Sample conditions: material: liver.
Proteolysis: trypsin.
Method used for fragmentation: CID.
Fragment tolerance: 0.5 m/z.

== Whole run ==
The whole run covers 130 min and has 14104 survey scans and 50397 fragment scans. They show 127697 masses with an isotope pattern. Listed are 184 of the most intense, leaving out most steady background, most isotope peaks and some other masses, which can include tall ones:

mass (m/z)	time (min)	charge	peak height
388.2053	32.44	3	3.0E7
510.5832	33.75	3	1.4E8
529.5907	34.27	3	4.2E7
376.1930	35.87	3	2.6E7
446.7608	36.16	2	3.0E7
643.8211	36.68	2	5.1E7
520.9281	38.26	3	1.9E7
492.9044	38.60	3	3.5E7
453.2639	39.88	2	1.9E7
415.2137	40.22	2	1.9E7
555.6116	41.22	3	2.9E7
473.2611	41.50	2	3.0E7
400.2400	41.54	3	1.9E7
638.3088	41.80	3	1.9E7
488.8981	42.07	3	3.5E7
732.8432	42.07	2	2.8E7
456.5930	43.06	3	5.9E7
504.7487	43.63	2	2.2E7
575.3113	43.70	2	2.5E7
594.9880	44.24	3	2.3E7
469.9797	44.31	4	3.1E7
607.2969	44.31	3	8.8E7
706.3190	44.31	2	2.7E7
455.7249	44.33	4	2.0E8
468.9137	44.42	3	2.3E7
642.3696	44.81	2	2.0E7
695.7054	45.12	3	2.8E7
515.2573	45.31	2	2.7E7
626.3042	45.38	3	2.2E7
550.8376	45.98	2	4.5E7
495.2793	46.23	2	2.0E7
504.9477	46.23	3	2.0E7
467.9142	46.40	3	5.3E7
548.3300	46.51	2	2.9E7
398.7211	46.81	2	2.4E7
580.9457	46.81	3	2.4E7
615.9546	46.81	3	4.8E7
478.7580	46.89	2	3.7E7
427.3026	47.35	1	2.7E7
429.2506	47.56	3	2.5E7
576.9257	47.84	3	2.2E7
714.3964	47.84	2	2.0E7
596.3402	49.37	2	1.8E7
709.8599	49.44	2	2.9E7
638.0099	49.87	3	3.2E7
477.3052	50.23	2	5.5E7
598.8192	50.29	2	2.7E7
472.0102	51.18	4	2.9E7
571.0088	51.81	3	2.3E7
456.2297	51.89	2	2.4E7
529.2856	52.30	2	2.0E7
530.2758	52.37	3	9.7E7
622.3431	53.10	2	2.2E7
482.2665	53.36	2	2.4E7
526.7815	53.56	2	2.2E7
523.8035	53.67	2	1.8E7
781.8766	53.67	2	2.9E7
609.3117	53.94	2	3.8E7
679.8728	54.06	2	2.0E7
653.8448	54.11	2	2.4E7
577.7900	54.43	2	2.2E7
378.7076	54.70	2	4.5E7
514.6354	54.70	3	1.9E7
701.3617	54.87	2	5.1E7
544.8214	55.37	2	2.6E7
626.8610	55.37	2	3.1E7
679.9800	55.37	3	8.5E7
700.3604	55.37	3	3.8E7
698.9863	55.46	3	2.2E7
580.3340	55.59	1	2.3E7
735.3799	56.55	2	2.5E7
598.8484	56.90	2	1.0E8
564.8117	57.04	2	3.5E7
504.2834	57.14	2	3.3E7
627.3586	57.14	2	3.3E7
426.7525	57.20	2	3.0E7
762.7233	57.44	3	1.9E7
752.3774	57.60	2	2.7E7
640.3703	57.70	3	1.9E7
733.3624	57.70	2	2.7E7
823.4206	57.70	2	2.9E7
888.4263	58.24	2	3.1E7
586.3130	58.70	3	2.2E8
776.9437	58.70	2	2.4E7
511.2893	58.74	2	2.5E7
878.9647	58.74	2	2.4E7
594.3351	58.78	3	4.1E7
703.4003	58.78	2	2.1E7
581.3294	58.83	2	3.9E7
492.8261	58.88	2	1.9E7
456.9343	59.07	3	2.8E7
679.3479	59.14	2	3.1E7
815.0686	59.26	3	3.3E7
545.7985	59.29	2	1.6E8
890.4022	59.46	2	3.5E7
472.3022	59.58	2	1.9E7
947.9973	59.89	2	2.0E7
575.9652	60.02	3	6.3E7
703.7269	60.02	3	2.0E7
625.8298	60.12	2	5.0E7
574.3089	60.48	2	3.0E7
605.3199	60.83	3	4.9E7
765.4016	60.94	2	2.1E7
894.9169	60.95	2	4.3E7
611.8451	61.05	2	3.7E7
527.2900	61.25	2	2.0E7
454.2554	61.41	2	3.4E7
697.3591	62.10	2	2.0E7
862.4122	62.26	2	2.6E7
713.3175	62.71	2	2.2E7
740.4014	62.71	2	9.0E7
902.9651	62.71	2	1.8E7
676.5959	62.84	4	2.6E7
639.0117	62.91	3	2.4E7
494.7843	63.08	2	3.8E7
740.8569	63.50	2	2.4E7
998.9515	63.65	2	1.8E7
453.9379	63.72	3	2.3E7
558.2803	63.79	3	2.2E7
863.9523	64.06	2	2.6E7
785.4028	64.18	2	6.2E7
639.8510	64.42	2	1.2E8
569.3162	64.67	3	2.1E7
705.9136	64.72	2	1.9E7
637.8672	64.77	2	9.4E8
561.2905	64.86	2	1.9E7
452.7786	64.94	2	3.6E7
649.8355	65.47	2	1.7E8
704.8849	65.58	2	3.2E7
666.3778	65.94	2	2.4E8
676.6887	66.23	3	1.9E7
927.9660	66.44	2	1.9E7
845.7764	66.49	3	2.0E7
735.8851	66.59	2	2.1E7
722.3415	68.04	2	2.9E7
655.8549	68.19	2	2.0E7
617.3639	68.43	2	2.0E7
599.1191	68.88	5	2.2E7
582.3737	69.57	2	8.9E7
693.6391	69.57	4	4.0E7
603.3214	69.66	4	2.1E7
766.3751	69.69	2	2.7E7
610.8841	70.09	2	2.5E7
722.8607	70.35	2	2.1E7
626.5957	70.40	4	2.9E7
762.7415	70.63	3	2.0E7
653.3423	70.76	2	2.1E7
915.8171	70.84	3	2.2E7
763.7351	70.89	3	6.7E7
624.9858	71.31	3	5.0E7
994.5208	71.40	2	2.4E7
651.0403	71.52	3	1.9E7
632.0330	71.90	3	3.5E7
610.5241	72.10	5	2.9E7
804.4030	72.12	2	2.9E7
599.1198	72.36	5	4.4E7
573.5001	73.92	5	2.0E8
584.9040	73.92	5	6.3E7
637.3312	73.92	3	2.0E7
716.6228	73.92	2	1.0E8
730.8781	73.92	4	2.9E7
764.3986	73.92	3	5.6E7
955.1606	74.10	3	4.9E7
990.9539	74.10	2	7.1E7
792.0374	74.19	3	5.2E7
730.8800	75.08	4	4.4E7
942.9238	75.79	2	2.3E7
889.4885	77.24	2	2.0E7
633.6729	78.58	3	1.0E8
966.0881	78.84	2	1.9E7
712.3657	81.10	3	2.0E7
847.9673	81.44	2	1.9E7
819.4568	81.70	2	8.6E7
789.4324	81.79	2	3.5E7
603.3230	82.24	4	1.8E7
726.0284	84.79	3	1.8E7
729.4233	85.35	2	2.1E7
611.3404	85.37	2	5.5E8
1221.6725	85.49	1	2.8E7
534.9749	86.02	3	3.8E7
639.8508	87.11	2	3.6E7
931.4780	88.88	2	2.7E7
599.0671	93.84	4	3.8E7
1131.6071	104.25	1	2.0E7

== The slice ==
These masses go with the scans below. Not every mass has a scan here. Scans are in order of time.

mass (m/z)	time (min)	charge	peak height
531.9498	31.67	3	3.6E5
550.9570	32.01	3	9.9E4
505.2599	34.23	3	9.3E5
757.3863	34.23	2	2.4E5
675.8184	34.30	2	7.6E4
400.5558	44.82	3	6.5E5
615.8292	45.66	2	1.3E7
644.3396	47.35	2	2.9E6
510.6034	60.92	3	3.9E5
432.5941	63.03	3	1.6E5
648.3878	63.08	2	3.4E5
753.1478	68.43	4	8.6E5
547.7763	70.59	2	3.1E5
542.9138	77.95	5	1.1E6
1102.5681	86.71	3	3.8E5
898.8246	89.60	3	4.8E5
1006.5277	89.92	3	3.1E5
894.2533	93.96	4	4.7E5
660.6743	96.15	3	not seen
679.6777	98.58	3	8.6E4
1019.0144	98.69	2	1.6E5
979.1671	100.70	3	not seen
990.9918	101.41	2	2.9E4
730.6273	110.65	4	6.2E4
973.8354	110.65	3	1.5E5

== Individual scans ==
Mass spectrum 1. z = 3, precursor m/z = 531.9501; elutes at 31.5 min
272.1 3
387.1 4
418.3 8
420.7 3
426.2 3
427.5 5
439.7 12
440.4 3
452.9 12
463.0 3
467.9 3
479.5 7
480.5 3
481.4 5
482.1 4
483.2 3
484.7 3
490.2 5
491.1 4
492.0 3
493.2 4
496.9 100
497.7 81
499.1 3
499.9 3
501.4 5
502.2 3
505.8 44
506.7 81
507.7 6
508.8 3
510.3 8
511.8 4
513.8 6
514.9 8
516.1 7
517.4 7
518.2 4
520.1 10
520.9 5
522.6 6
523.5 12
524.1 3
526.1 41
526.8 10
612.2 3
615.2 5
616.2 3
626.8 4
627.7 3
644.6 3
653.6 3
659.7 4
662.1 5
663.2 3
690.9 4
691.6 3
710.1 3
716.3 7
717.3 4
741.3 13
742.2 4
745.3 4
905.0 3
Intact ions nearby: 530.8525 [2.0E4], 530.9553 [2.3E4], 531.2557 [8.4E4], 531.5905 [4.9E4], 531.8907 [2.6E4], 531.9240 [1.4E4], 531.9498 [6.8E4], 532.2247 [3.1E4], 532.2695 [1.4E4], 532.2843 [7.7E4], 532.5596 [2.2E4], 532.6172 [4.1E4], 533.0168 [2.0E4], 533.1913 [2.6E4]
Leading candidate: RDPSVGEHTVEVLR
Probability correct: 99%
Peak labels: 526.1 = p-H2O^3+; 741.3 = b7; 439.7 = b8^2+; 520.1 = y9^2+; 716.3 = y6; 615.2 = y5; 742.2 = b7 M+1; 717.3 = y6 M+1; 387.1 = y3; 272.1 = b2; 612.2 = b6

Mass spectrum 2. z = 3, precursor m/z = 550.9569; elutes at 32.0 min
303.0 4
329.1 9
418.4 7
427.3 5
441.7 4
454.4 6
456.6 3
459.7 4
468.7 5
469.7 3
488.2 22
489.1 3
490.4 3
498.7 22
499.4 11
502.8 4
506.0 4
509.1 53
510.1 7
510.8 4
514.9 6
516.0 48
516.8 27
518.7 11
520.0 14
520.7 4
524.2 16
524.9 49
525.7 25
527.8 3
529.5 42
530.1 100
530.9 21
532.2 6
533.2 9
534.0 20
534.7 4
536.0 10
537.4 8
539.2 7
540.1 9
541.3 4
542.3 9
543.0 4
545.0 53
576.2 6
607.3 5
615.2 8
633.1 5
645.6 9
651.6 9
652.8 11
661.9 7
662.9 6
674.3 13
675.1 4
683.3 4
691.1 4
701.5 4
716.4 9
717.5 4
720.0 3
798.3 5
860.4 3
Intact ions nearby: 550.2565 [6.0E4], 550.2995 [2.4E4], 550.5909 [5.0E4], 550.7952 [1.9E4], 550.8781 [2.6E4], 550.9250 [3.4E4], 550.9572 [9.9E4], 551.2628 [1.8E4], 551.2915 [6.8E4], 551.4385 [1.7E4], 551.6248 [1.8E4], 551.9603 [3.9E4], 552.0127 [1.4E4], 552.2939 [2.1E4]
Leading candidate: (+57.02)-RDPSVGEHTVEVLR
Probability correct: 30%
Next best: RD(+57.02)PSVGEHTVEVLR (10%)
Positional isomers that this scan does not fully resolve.
Peak labels (top candidate): 545.0 = p-H2O^3+; 516.0 = y4; 652.8 = y12-H2O^2+; 518.7 = b9^2+; 329.1 = b2; 716.4 = y6; 615.2 = y5; 661.9 = y12^2+; 798.3 = b7; 427.3 = y7^2+; 717.5 = y6 M+1

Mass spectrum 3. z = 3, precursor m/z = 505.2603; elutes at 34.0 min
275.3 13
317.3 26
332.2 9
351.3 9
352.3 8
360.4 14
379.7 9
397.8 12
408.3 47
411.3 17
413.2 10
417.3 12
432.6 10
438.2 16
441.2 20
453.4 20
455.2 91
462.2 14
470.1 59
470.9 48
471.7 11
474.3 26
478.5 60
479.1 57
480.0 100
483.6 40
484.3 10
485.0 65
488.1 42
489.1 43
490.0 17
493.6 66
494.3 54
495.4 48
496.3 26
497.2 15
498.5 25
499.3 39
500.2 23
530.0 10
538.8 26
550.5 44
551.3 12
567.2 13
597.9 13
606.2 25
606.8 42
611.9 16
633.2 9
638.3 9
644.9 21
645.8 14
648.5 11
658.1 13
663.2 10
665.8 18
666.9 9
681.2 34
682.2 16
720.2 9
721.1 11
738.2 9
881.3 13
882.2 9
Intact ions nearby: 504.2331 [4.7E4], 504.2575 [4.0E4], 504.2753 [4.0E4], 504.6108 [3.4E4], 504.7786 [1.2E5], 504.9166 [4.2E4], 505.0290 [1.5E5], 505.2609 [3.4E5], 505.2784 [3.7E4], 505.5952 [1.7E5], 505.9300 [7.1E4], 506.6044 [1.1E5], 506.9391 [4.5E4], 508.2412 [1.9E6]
Leading candidate: (+57.02)-KGNIYSLNEGYAK
Probability correct: 60%
Next best: K(+57.02)GNIYSLNEGYAK (5%)
Positional isomers that this scan does not fully resolve.
Peak labels (top candidate): 470.1 = b4; 499.3 = p-H2O^3+; 681.2 = y6; 474.3 = b8^2+; 538.8 = b9^2+; 317.3 = b5^2+; 441.2 = y8^2+; 438.2 = y4; 682.2 = y6 M+1; 567.2 = y5; 417.3 = b7^2+; 397.8 = y7^2+; 633.2 = b5

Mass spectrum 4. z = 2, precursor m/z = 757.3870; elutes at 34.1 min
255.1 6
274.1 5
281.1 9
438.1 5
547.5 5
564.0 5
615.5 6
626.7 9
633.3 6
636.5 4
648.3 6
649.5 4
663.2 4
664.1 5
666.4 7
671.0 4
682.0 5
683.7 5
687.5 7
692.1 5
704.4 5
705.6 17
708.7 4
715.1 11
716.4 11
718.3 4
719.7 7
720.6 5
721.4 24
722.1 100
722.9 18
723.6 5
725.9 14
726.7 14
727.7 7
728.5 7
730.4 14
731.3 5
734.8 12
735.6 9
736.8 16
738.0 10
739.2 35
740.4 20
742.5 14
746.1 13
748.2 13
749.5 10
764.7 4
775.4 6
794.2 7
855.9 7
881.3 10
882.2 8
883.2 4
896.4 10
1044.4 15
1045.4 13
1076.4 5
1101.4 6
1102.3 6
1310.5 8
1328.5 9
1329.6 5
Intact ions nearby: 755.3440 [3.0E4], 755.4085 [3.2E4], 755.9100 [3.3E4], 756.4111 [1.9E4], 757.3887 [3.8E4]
Leading candidate: (+57.02)-KGNIYSLNEGYAK
Probability correct: 20%
Next best: K(+57.02)GNIYSLNEGYAK (10%)
Positional isomers that this scan does not fully resolve.
Peak labels (top candidate): 1044.4 = y9; 748.2 = p-H2O^2+; 881.3 = y8; 1328.5 = y12; 1310.5 = y12-H2O; 794.2 = y7; 633.3 = b5; 438.1 = y4; 1329.6 = y12 M+1; 1076.4 = b9; 664.1 = y6-NH3; 663.2 = y6-H2O

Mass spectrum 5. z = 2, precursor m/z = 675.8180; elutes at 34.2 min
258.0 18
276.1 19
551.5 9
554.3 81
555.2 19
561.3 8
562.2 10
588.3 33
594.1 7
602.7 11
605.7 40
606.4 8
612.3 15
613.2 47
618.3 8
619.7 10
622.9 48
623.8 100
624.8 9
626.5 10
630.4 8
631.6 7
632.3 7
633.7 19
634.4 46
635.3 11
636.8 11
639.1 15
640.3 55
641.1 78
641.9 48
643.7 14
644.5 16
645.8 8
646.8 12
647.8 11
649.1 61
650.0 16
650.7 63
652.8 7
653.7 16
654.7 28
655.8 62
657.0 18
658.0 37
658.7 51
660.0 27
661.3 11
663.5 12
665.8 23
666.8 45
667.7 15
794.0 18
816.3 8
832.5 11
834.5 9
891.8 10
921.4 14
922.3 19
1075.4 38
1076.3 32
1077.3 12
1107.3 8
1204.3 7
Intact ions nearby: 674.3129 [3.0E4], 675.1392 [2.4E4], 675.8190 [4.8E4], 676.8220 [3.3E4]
Leading candidate: AD(+57.02)WSSLSRDEK
Probability correct: 45%
Next best: (+57.02)-ADWSSLSRDEK (25%)
Positional isomers that this scan does not fully resolve.
Peak labels (top candidate): 554.3 = y9^2+; 640.3 = y10^2+; 634.4 = y5; 666.8 = p-H2O^2+; 1075.4 = b9; 1076.3 = b9 M+1; 276.1 = y2; 258.0 = y2-H2O; 921.4 = y8; 635.3 = y5 M+1; 834.5 = y7; 1107.3 = y9; 816.3 = y7-H2O; 1204.3 = b10

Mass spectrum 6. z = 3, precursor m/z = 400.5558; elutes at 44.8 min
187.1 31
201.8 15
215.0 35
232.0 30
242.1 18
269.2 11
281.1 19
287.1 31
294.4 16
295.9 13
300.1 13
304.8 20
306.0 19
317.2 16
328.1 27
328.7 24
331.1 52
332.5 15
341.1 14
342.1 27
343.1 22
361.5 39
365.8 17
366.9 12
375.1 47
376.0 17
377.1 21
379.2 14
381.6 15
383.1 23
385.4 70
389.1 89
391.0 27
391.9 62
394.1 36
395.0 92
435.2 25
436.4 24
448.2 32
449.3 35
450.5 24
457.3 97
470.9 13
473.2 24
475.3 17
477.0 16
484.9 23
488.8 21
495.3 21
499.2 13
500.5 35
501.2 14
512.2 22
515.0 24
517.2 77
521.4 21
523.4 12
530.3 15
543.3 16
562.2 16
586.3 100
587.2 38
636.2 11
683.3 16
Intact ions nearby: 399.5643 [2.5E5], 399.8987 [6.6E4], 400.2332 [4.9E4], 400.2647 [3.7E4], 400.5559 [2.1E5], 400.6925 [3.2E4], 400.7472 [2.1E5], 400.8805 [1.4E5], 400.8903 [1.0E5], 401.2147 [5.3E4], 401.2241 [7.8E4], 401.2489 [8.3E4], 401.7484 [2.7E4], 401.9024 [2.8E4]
Leading candidate: (+57.02)-TKLPWDAVGR
Probability correct: 80%
Peak labels: 457.3 = y8^2+; 517.2 = y5; 331.1 = y3; 287.1 = b2; 232.0 = y2; 435.2 = b7^2+; 484.9 = b8^2+; 521.4 = y9^2+; 683.3 = b5

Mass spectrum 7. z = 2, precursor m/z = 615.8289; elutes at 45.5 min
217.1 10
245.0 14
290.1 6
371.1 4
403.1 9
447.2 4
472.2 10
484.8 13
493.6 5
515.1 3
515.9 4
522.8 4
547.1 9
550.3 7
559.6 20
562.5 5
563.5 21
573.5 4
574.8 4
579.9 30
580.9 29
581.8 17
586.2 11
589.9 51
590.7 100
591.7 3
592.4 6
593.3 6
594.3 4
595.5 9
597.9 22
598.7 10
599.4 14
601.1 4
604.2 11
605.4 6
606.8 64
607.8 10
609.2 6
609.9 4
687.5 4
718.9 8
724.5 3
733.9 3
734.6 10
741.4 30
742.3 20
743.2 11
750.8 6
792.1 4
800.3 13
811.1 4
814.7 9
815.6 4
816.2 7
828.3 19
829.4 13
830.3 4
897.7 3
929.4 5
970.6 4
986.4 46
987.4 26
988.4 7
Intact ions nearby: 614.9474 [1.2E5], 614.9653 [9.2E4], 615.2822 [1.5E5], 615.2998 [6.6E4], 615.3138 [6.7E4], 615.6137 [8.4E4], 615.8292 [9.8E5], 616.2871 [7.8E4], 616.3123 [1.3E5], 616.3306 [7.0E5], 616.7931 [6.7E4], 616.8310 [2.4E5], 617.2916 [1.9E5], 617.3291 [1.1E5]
Leading candidate: IMGTSPLQIDR
Probability correct: 99%
Peak labels: 606.8 = p-H2O^2+; 986.4 = y9; 741.4 = y6; 987.4 = y9 M+1; 828.3 = y7 or b8; 245.0 = b2; 472.2 = b5-H2O; 217.1 = a2; 403.1 = b4 or y3; 290.1 = y2; 929.4 = y8; 371.1 = y6^2+

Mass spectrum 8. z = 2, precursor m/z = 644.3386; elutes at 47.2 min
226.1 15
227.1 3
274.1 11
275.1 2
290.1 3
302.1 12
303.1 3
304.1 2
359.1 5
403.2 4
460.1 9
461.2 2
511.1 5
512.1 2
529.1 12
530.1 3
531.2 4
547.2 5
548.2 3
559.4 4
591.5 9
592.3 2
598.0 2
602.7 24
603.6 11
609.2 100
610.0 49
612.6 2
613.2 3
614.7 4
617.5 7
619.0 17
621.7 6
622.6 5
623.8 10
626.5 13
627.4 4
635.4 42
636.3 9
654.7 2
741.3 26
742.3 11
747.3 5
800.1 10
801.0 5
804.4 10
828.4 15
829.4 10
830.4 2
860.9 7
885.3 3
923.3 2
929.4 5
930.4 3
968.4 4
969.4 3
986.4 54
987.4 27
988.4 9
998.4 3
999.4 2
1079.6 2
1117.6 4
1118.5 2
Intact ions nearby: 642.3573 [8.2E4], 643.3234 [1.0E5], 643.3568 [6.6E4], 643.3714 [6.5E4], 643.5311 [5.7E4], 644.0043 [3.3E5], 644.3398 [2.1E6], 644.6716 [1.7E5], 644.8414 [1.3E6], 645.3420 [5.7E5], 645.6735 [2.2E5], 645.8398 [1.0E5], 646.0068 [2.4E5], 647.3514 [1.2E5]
Compared with scan 7, the neutral mass is about 57.02 Da heavier. Shared peaks include scan 7's y2, y6, y8 and y9. Moved by the same mass: that scan's b2 to 302.1.
Leading candidate: (+57.02)-IMGTSPLQIDR
Probability correct: 85%
Peak labels: 986.4 = y9; 635.4 = p-H2O^2+; 987.4 = y9 M+1; 741.3 = y6; 828.4 = y7; 529.1 = b5-H2O; 302.1 = b2; 274.1 = a2; 742.3 = y6 M+1; 829.4 = y7 M+1; 460.1 = b4; 929.4 = y8; 359.1 = b3; 547.2 = b5; 403.2 = y3; 531.2 = y4; 1117.6 = y10; 968.4 = y9-H2O; 290.1 = y2; 530.1 = b5-H2O M+1; 885.3 = b8; 930.4 = y8 M+1; 998.4 = b9; 461.2 = b4 M+1; 1118.5 = y10 M+1

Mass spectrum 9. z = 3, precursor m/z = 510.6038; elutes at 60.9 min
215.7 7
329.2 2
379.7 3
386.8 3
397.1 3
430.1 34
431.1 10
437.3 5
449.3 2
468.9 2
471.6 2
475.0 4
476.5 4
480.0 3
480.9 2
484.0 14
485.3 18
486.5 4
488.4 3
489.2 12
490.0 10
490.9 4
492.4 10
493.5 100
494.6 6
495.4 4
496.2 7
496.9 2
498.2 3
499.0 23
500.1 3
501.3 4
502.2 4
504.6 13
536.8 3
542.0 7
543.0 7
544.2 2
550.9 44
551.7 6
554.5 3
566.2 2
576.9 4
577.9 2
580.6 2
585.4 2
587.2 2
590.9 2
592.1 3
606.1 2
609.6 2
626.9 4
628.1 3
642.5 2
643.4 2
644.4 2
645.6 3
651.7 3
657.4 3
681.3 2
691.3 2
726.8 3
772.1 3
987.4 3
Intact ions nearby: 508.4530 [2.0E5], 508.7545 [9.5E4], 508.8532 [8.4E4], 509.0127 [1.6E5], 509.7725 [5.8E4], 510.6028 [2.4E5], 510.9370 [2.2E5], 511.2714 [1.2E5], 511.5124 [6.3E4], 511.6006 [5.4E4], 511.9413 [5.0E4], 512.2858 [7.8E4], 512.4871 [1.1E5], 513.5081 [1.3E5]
Leading candidate: (+57.02)-PFVELETNLPASR
Probability correct: 35%
Peak labels: 550.9 = b9^2+; 430.1 = y4; 485.3 = b8-H2O^2+; 504.6 = p-H2O^3+; 431.1 = y4 M+1; 657.4 = y6; 379.7 = y7^2+; 987.4 = b8; 643.4 = b5

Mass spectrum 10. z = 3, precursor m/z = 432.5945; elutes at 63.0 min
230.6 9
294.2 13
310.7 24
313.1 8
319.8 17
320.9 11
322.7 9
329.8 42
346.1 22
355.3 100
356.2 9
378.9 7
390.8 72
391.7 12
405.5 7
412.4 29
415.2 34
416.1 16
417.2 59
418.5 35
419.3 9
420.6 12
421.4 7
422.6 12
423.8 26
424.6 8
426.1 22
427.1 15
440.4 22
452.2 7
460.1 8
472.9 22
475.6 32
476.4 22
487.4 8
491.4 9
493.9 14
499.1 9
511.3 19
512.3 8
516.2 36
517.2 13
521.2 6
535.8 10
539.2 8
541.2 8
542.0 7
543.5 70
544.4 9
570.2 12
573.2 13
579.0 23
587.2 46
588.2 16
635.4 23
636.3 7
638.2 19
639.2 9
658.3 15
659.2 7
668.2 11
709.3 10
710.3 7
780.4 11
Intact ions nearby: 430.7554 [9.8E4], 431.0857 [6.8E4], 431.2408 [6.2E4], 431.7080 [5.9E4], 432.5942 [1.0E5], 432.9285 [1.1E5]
Leading candidate: PGLLASVAAVAAQK
Probability correct: 99%
Peak labels: 355.3 = b8^2+; 390.8 = b9^2+; 417.2 = y4; 587.2 = y6; 329.8 = y7^2+; 516.2 = y5; 475.6 = b11^2+; 310.7 = b7-H2O^2+; 346.1 = y3; 440.4 = b10^2+; 638.2 = b7; 511.3 = b12^2+ or a6; 319.8 = b7^2+; 588.2 = y6 M+1; 658.3 = y7; 294.2 = y6^2+; 517.2 = y5 M+1; 422.6 = y9^2+; 570.2 = y6-NH3; 780.4 = b9; 709.3 = b8; 639.2 = b7 M+1; 539.2 = b6; 659.2 = y7 M+1; 452.2 = b5; 521.2 = b6-H2O

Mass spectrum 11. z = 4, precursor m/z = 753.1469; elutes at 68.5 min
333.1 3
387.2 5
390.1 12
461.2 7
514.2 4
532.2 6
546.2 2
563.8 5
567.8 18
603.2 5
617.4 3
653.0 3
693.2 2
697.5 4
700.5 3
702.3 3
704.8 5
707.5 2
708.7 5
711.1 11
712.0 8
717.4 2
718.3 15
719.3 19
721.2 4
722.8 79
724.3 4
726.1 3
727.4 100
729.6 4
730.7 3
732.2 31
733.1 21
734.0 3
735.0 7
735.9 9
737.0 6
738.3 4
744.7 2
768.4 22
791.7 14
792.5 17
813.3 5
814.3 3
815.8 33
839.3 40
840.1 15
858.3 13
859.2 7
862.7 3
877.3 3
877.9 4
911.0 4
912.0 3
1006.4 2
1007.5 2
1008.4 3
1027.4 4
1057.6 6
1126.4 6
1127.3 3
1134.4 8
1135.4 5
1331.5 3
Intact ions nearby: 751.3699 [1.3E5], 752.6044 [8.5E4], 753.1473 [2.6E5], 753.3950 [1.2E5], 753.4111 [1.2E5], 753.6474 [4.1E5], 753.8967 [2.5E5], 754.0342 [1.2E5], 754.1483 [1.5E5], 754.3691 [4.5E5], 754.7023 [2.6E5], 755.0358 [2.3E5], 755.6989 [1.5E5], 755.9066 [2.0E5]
Leading candidate: (+57.02)-DIMVTIRPHVLTPFVEEC(+57.02)LVAAAGGTR
Probability correct: 60%
Peak labels: 839.3 = y16^2+ or b14^2+; 815.8 = y9; 792.5 = y22-H2O^3+; 390.1 = y4; 461.2 = y5; 532.2 = y6; 603.2 = y7; 514.2 = y6-H2O; 702.3 = y8; 333.1 = y3

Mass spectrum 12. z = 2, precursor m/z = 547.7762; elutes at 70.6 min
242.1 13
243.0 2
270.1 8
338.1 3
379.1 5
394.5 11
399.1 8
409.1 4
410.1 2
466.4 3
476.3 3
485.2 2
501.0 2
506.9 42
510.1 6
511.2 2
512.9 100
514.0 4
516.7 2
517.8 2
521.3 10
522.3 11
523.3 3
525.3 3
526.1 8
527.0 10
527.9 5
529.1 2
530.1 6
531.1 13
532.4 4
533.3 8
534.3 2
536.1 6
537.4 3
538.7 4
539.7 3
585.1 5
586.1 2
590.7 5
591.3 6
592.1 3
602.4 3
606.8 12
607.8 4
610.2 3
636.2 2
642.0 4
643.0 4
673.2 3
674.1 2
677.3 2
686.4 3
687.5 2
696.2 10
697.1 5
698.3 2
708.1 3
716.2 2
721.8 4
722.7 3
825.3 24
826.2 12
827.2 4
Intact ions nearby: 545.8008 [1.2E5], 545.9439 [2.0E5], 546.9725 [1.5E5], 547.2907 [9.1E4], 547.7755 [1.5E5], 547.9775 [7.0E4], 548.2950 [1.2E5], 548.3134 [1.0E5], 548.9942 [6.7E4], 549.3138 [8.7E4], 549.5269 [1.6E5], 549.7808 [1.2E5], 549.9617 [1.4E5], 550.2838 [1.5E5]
Leading candidate: (+57.02)-VLEWMFGR
Probability correct: 40%
Peak labels: 825.3 = y6; 242.1 = a2; 826.2 = y6 M+1; 696.2 = y5; 399.1 = b3; 270.1 = b2; 510.1 = y4; 697.1 = y5 M+1; 379.1 = y3; 716.2 = b5; 511.2 = y4 M+1

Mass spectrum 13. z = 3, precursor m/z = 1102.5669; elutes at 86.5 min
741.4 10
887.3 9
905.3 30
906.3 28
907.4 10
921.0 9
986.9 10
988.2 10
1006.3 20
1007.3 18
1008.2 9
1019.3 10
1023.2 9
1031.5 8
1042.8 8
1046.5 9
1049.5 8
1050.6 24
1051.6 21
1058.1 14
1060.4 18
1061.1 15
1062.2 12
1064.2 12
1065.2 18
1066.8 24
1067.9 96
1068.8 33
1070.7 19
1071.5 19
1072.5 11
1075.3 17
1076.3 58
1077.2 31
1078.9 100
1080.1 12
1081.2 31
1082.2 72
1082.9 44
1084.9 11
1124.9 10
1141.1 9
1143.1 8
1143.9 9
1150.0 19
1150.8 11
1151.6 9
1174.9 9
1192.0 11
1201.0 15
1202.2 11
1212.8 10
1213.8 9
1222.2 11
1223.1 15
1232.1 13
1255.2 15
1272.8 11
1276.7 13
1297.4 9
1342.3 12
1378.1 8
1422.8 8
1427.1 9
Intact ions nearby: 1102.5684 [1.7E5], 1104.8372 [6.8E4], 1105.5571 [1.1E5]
Leading candidate: no confident match

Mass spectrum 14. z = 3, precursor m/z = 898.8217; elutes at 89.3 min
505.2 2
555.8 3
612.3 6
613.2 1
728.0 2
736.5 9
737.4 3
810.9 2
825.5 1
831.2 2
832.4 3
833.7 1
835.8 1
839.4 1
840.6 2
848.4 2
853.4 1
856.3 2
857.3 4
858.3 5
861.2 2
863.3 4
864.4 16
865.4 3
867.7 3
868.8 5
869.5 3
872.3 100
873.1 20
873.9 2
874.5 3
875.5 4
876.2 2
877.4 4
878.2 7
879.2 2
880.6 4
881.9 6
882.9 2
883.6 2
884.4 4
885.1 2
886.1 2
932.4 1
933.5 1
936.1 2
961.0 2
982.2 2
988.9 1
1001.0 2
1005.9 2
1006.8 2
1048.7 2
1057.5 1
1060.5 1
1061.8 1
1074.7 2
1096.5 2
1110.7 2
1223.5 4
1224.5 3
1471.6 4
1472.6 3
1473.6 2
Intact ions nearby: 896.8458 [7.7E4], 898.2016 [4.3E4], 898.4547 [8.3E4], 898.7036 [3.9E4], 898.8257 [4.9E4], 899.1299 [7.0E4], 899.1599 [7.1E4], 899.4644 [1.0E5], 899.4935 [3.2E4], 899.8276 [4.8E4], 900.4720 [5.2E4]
Leading candidate: REPIGVC(+57.02)GQIIPWNGPLIIFTWK
Probability correct: 90%
Peak labels: 736.5 = y12^2+; 612.3 = b11^2+; 1223.5 = b11; 1471.6 = y12; 1472.6 = y12 M+1; 555.8 = b10^2+; 1224.5 = b11 M+1; 810.9 = b14^2+

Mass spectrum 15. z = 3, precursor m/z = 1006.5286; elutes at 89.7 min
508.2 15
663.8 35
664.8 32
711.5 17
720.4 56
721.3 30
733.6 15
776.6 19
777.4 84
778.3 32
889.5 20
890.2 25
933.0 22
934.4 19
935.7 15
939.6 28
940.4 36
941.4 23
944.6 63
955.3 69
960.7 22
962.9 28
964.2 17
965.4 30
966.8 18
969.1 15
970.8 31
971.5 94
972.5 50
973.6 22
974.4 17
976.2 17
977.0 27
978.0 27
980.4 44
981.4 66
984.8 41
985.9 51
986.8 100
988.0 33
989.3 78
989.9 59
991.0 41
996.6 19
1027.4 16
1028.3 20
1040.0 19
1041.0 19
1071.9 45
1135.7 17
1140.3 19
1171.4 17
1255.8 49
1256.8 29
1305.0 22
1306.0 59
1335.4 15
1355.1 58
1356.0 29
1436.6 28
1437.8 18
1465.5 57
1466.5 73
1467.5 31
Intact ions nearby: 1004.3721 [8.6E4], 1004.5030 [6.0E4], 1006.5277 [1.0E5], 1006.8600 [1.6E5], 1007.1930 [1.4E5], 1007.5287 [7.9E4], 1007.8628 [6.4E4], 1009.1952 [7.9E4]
Leading candidate: no reliable match

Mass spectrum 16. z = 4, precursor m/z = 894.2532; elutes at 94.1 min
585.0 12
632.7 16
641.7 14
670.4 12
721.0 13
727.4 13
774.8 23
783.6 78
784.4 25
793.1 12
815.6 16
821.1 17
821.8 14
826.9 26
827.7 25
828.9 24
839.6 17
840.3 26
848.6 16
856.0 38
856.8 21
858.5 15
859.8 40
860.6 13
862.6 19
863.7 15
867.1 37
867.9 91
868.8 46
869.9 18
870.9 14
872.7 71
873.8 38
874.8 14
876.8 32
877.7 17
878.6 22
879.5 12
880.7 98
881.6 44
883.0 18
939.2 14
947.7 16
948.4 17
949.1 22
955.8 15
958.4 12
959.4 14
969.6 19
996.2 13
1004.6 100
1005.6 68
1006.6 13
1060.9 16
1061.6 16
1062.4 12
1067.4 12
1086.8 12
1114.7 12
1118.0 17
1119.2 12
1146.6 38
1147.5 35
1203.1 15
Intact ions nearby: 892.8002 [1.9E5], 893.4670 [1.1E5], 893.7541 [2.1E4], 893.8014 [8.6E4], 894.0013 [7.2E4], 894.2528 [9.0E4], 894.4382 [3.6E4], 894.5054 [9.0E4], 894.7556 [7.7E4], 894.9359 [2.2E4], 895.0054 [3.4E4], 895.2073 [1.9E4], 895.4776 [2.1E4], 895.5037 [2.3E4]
Leading candidate: GKLPPGPTPLPIIGNILQIDVKDIC(+57.02)QSFTNLSK
Probability correct: 90%
Peak labels: 783.6 = b16^2+; 1061.6 = y18^2+; 641.7 = b13^2+; 585.0 = b12^2+

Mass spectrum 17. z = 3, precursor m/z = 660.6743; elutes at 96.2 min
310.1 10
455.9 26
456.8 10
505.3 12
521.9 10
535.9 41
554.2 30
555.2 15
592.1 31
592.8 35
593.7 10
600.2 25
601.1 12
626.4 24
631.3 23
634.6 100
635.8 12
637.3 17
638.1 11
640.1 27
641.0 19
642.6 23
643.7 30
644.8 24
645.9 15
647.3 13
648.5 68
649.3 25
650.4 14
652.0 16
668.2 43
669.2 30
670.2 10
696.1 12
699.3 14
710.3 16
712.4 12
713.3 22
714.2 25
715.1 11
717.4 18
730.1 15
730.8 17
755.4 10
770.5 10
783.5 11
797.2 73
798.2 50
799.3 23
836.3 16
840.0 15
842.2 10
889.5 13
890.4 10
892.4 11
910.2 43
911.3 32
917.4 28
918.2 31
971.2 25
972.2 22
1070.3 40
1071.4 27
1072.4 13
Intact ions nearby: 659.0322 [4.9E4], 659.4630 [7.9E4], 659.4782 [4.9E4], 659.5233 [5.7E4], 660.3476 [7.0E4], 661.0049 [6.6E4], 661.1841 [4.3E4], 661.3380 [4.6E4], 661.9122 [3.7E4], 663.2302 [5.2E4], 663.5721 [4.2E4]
Leading candidate: SDVLNALEEVIENPFYK
Probability correct: 90%
Peak labels: 634.6 = y10^2+; 797.2 = y6; 668.2 = y5; 910.2 = y7; 535.9 = b10^2+; 1070.3 = b10; 592.8 = b11^2+; 911.3 = y7 M+1; 554.2 = y4; 917.4 = b16^2+; 1071.4 = b10 M+1; 971.2 = b9; 600.2 = b6; 713.3 = b7; 840.0 = y14^2+; 555.2 = y4 M+1; 889.5 = y15^2+; 601.1 = b6 M+1; 505.3 = y8^2+; 783.5 = y13^2+; 310.1 = y2; 842.2 = b8

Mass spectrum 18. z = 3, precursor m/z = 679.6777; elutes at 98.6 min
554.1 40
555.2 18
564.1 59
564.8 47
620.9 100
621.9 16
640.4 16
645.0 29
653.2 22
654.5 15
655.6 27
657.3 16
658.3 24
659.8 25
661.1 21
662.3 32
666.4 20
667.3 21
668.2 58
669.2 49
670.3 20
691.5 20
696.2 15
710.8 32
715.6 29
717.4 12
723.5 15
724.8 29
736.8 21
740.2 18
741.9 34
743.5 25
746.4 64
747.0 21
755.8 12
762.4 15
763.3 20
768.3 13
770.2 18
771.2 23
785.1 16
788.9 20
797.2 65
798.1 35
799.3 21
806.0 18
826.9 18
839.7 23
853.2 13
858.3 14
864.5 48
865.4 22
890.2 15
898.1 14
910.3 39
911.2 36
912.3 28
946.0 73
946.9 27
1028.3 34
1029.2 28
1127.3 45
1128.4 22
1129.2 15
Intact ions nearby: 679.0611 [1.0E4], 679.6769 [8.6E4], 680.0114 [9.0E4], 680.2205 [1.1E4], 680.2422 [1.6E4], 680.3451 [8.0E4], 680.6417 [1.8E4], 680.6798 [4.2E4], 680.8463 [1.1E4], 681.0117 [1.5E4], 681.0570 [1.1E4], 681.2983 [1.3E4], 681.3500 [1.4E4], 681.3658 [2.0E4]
Relative to scan 17, the neutral mass is about 57.01 Da heavier. The peaks in common include scan 17's y4, y5, y6, y7 and y14^2+. Moved by the same mass, divided by the ion's charge: scan 17's b7 to 770.2, b9 to 1028.3, b10 to 1127.3, b10^2+ to 564.1, b11^2+ to 620.9.
Leading candidate: (+57.02)-SDVLNALEEVIENPFYK
Probability correct: 55%
Next best: SD(+57.02)VLNALEEVIENPFYK (15%)
Positional isomers that this scan does not fully resolve.
Peak labels (top candidate): 620.9 = b11^2+; 946.0 = b16^2+; 797.2 = y6; 564.1 = b10^2+; 668.2 = y5; 864.5 = b15^2+; 1127.3 = b10; 554.1 = y4; 910.3 = y7; 798.1 = y6 M+1; 1028.3 = b9; 1029.2 = b9 M+1; 839.7 = y14^2+; 1128.4 = b10 M+1; 555.2 = y4 M+1; 770.2 = b7

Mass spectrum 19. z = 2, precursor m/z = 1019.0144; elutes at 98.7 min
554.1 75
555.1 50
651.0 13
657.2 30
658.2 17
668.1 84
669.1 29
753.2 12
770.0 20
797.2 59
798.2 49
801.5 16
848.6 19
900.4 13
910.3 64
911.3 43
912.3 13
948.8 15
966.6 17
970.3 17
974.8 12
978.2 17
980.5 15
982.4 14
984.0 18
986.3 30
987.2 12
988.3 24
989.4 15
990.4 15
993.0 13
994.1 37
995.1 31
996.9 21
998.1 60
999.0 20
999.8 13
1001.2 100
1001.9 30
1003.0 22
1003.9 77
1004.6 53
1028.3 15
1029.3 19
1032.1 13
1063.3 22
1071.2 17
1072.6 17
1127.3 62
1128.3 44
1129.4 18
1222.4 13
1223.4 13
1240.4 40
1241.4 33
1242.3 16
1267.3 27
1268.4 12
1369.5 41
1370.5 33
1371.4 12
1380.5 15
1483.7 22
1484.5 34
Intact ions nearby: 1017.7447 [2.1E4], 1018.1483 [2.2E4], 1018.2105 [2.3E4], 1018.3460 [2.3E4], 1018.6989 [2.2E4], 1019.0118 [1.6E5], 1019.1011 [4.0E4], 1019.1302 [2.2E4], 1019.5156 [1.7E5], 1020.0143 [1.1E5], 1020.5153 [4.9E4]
Leading candidate: (+57.02)-SDVLNALEEVIENPFYK
Probability correct: 35%
Peak labels: 668.1 = y5; 554.1 = y4; 910.3 = y7; 1127.3 = b10; 797.2 = y6; 1128.3 = b10 M+1; 911.3 = y7 M+1; 1369.5 = b12; 1240.4 = b11; 1370.5 = b12 M+1; 1241.4 = b11 M+1; 657.2 = b6; 669.1 = y5 M+1; 1267.3 = y10; 1483.7 = b13; 658.2 = b6 M+1; 1380.5 = y11; 1028.3 = b9; 1223.4 = b11-NH3; 1222.4 = b11-H2O; 1268.4 = y10 M+1; 753.2 = b7-NH3

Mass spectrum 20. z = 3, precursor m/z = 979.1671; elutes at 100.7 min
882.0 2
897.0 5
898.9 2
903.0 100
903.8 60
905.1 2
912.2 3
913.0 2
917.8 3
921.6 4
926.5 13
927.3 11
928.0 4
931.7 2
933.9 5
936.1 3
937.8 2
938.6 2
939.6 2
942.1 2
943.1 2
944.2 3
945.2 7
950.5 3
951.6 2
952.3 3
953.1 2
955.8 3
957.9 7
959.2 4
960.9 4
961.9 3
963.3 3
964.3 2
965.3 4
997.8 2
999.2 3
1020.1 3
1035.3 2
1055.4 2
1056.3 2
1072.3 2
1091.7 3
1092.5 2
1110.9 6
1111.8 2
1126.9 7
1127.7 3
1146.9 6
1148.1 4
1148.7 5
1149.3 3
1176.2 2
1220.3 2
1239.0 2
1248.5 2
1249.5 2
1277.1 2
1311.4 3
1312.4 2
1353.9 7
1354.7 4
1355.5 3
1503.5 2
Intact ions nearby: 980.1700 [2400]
Leading candidate: SAAPGGGSVAAAVAALGAALASM(+15.99)VGQMTYGRR
Probability correct: 35%
Next best: SAAPGGGSVAAAVAALGAALASMVGQM(+15.99)TYGRR (25%)
Positional isomers that this scan does not fully resolve.
Peak labels (top candidate): 903.0 = y29^3+

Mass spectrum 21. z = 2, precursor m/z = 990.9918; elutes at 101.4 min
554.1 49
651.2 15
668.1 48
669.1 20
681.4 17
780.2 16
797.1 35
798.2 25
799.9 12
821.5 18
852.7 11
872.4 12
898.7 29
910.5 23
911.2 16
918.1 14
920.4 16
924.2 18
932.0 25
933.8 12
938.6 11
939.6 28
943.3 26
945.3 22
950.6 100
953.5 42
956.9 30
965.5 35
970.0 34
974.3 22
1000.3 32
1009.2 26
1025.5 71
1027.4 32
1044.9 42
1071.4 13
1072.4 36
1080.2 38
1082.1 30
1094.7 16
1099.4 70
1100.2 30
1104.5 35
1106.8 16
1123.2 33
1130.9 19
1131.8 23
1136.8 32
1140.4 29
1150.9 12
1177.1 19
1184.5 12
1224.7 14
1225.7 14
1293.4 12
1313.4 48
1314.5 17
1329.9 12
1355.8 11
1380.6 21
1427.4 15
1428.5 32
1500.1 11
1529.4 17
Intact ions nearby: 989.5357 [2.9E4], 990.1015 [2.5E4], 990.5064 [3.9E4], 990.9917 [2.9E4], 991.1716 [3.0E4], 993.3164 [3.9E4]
Leading candidate: SDVLN(+0.98)ALEEVIENPFYK
Probability correct: 30%
Peak labels: 554.1 = y4; 668.1 = y5; 1313.4 = b12; 797.1 = y6; 1009.2 = y8; 910.5 = y7; 1380.6 = y11; 669.1 = y5 M+1; 1314.5 = b12 M+1; 780.2 = y6-NH3; 1427.4 = b13; 651.2 = y5-NH3; 1071.4 = b10; 1184.5 = b11

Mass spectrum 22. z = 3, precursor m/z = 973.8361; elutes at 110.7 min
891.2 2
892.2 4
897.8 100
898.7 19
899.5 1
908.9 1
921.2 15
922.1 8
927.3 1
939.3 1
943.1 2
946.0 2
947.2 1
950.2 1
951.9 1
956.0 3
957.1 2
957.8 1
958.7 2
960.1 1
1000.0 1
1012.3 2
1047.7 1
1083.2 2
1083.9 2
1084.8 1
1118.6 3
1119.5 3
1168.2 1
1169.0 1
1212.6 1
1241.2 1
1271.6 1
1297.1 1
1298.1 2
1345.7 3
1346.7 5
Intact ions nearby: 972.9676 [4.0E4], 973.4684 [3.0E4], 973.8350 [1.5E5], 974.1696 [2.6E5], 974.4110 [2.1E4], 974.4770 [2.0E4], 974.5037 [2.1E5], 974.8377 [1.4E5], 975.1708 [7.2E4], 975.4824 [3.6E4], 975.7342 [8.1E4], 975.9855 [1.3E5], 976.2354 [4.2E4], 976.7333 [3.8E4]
Leading candidate: SAAPGGGSVAAAVAALGAALASMVGQMTYGRR
Probability correct: 90%
Peak labels: 897.8 = y29^3+; 921.2 = y30^3+; 1118.6 = y23^2+; 1345.7 = y29^2+

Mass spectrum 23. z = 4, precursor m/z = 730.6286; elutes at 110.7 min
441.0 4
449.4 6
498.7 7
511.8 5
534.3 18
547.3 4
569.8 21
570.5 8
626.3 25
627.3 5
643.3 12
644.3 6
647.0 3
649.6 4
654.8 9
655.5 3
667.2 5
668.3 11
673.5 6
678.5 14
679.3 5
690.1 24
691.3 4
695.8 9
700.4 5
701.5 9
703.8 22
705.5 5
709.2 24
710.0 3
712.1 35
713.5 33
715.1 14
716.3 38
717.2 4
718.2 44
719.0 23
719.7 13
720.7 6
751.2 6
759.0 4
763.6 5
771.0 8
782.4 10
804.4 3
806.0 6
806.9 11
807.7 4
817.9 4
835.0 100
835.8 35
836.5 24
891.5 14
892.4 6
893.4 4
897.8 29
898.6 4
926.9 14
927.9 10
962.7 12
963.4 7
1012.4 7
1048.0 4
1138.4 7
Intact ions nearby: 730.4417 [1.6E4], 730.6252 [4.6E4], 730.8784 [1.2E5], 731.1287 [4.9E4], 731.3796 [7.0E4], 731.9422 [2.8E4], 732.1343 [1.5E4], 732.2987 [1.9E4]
Leading candidate: SAAPGGGSVAAAVAALGAALASMVGQMTYGRR
Probability correct: 90%
Peak labels: 835.0 = y16^2+; 897.8 = y29^3+; 626.3 = b16^2+; 926.9 = y18^2+ or b23^2+; 891.5 = y17^2+; 962.7 = y19^2+; 643.3 = y11^2+; 782.4 = b20^2+; 654.8 = b17^2+; 817.9 = b21^2+

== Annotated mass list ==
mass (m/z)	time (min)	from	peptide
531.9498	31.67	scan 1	RDPSVGEHTVEVLR
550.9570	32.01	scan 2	(+57.02)-RDPSVGEHTVEVLR (only a guess)
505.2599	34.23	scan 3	(+57.02)-KGNIYSLNEGYAK (uncertain)
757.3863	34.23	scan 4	(+57.02)-KGNIYSLNEGYAK (only a guess)
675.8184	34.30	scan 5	AD(+57.02)WSSLSRDEK (only a guess)
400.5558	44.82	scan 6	(+57.02)-TKLPWDAVGR (uncertain)
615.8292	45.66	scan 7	IMGTSPLQIDR
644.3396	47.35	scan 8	(+57.02)-IMGTSPLQIDR
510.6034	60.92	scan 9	(+57.02)-PFVELETNLPASR (only a guess)
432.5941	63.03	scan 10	PGLLASVAAVAAQK
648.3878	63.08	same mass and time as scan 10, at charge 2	PGLLASVAAVAAQK
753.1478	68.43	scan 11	(+57.02)-DIMVTIRPHVLTPFVEEC(+57.02)LVAAAGGTR (uncertain)
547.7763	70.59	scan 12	(+57.02)-VLEWMFGR (only a guess)
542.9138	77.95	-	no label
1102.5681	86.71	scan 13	no label
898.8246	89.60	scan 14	REPIGVC(+57.02)GQIIPWNGPLIIFTWK
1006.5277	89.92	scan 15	no label
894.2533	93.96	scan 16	GKLPPGPTPLPIIGNILQIDVKDIC(+57.02)QSFTNLSK
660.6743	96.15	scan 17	SDVLNALEEVIENPFYK
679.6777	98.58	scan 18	(+57.02)-SDVLNALEEVIENPFYK (uncertain)
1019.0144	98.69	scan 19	(+57.02)-SDVLNALEEVIENPFYK (only a guess)
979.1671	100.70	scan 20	SAAPGGGSVAAAVAALGAALASM(+15.99)VGQMTYGRR (only a guess)
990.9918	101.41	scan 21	SDVLN(+0.98)ALEEVIENPFYK (only a guess)
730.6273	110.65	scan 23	SAAPGGGSVAAAVAALGAALASMVGQMTYGRR
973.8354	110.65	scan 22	SAAPGGGSVAAAVAALGAALASMVGQMTYGRR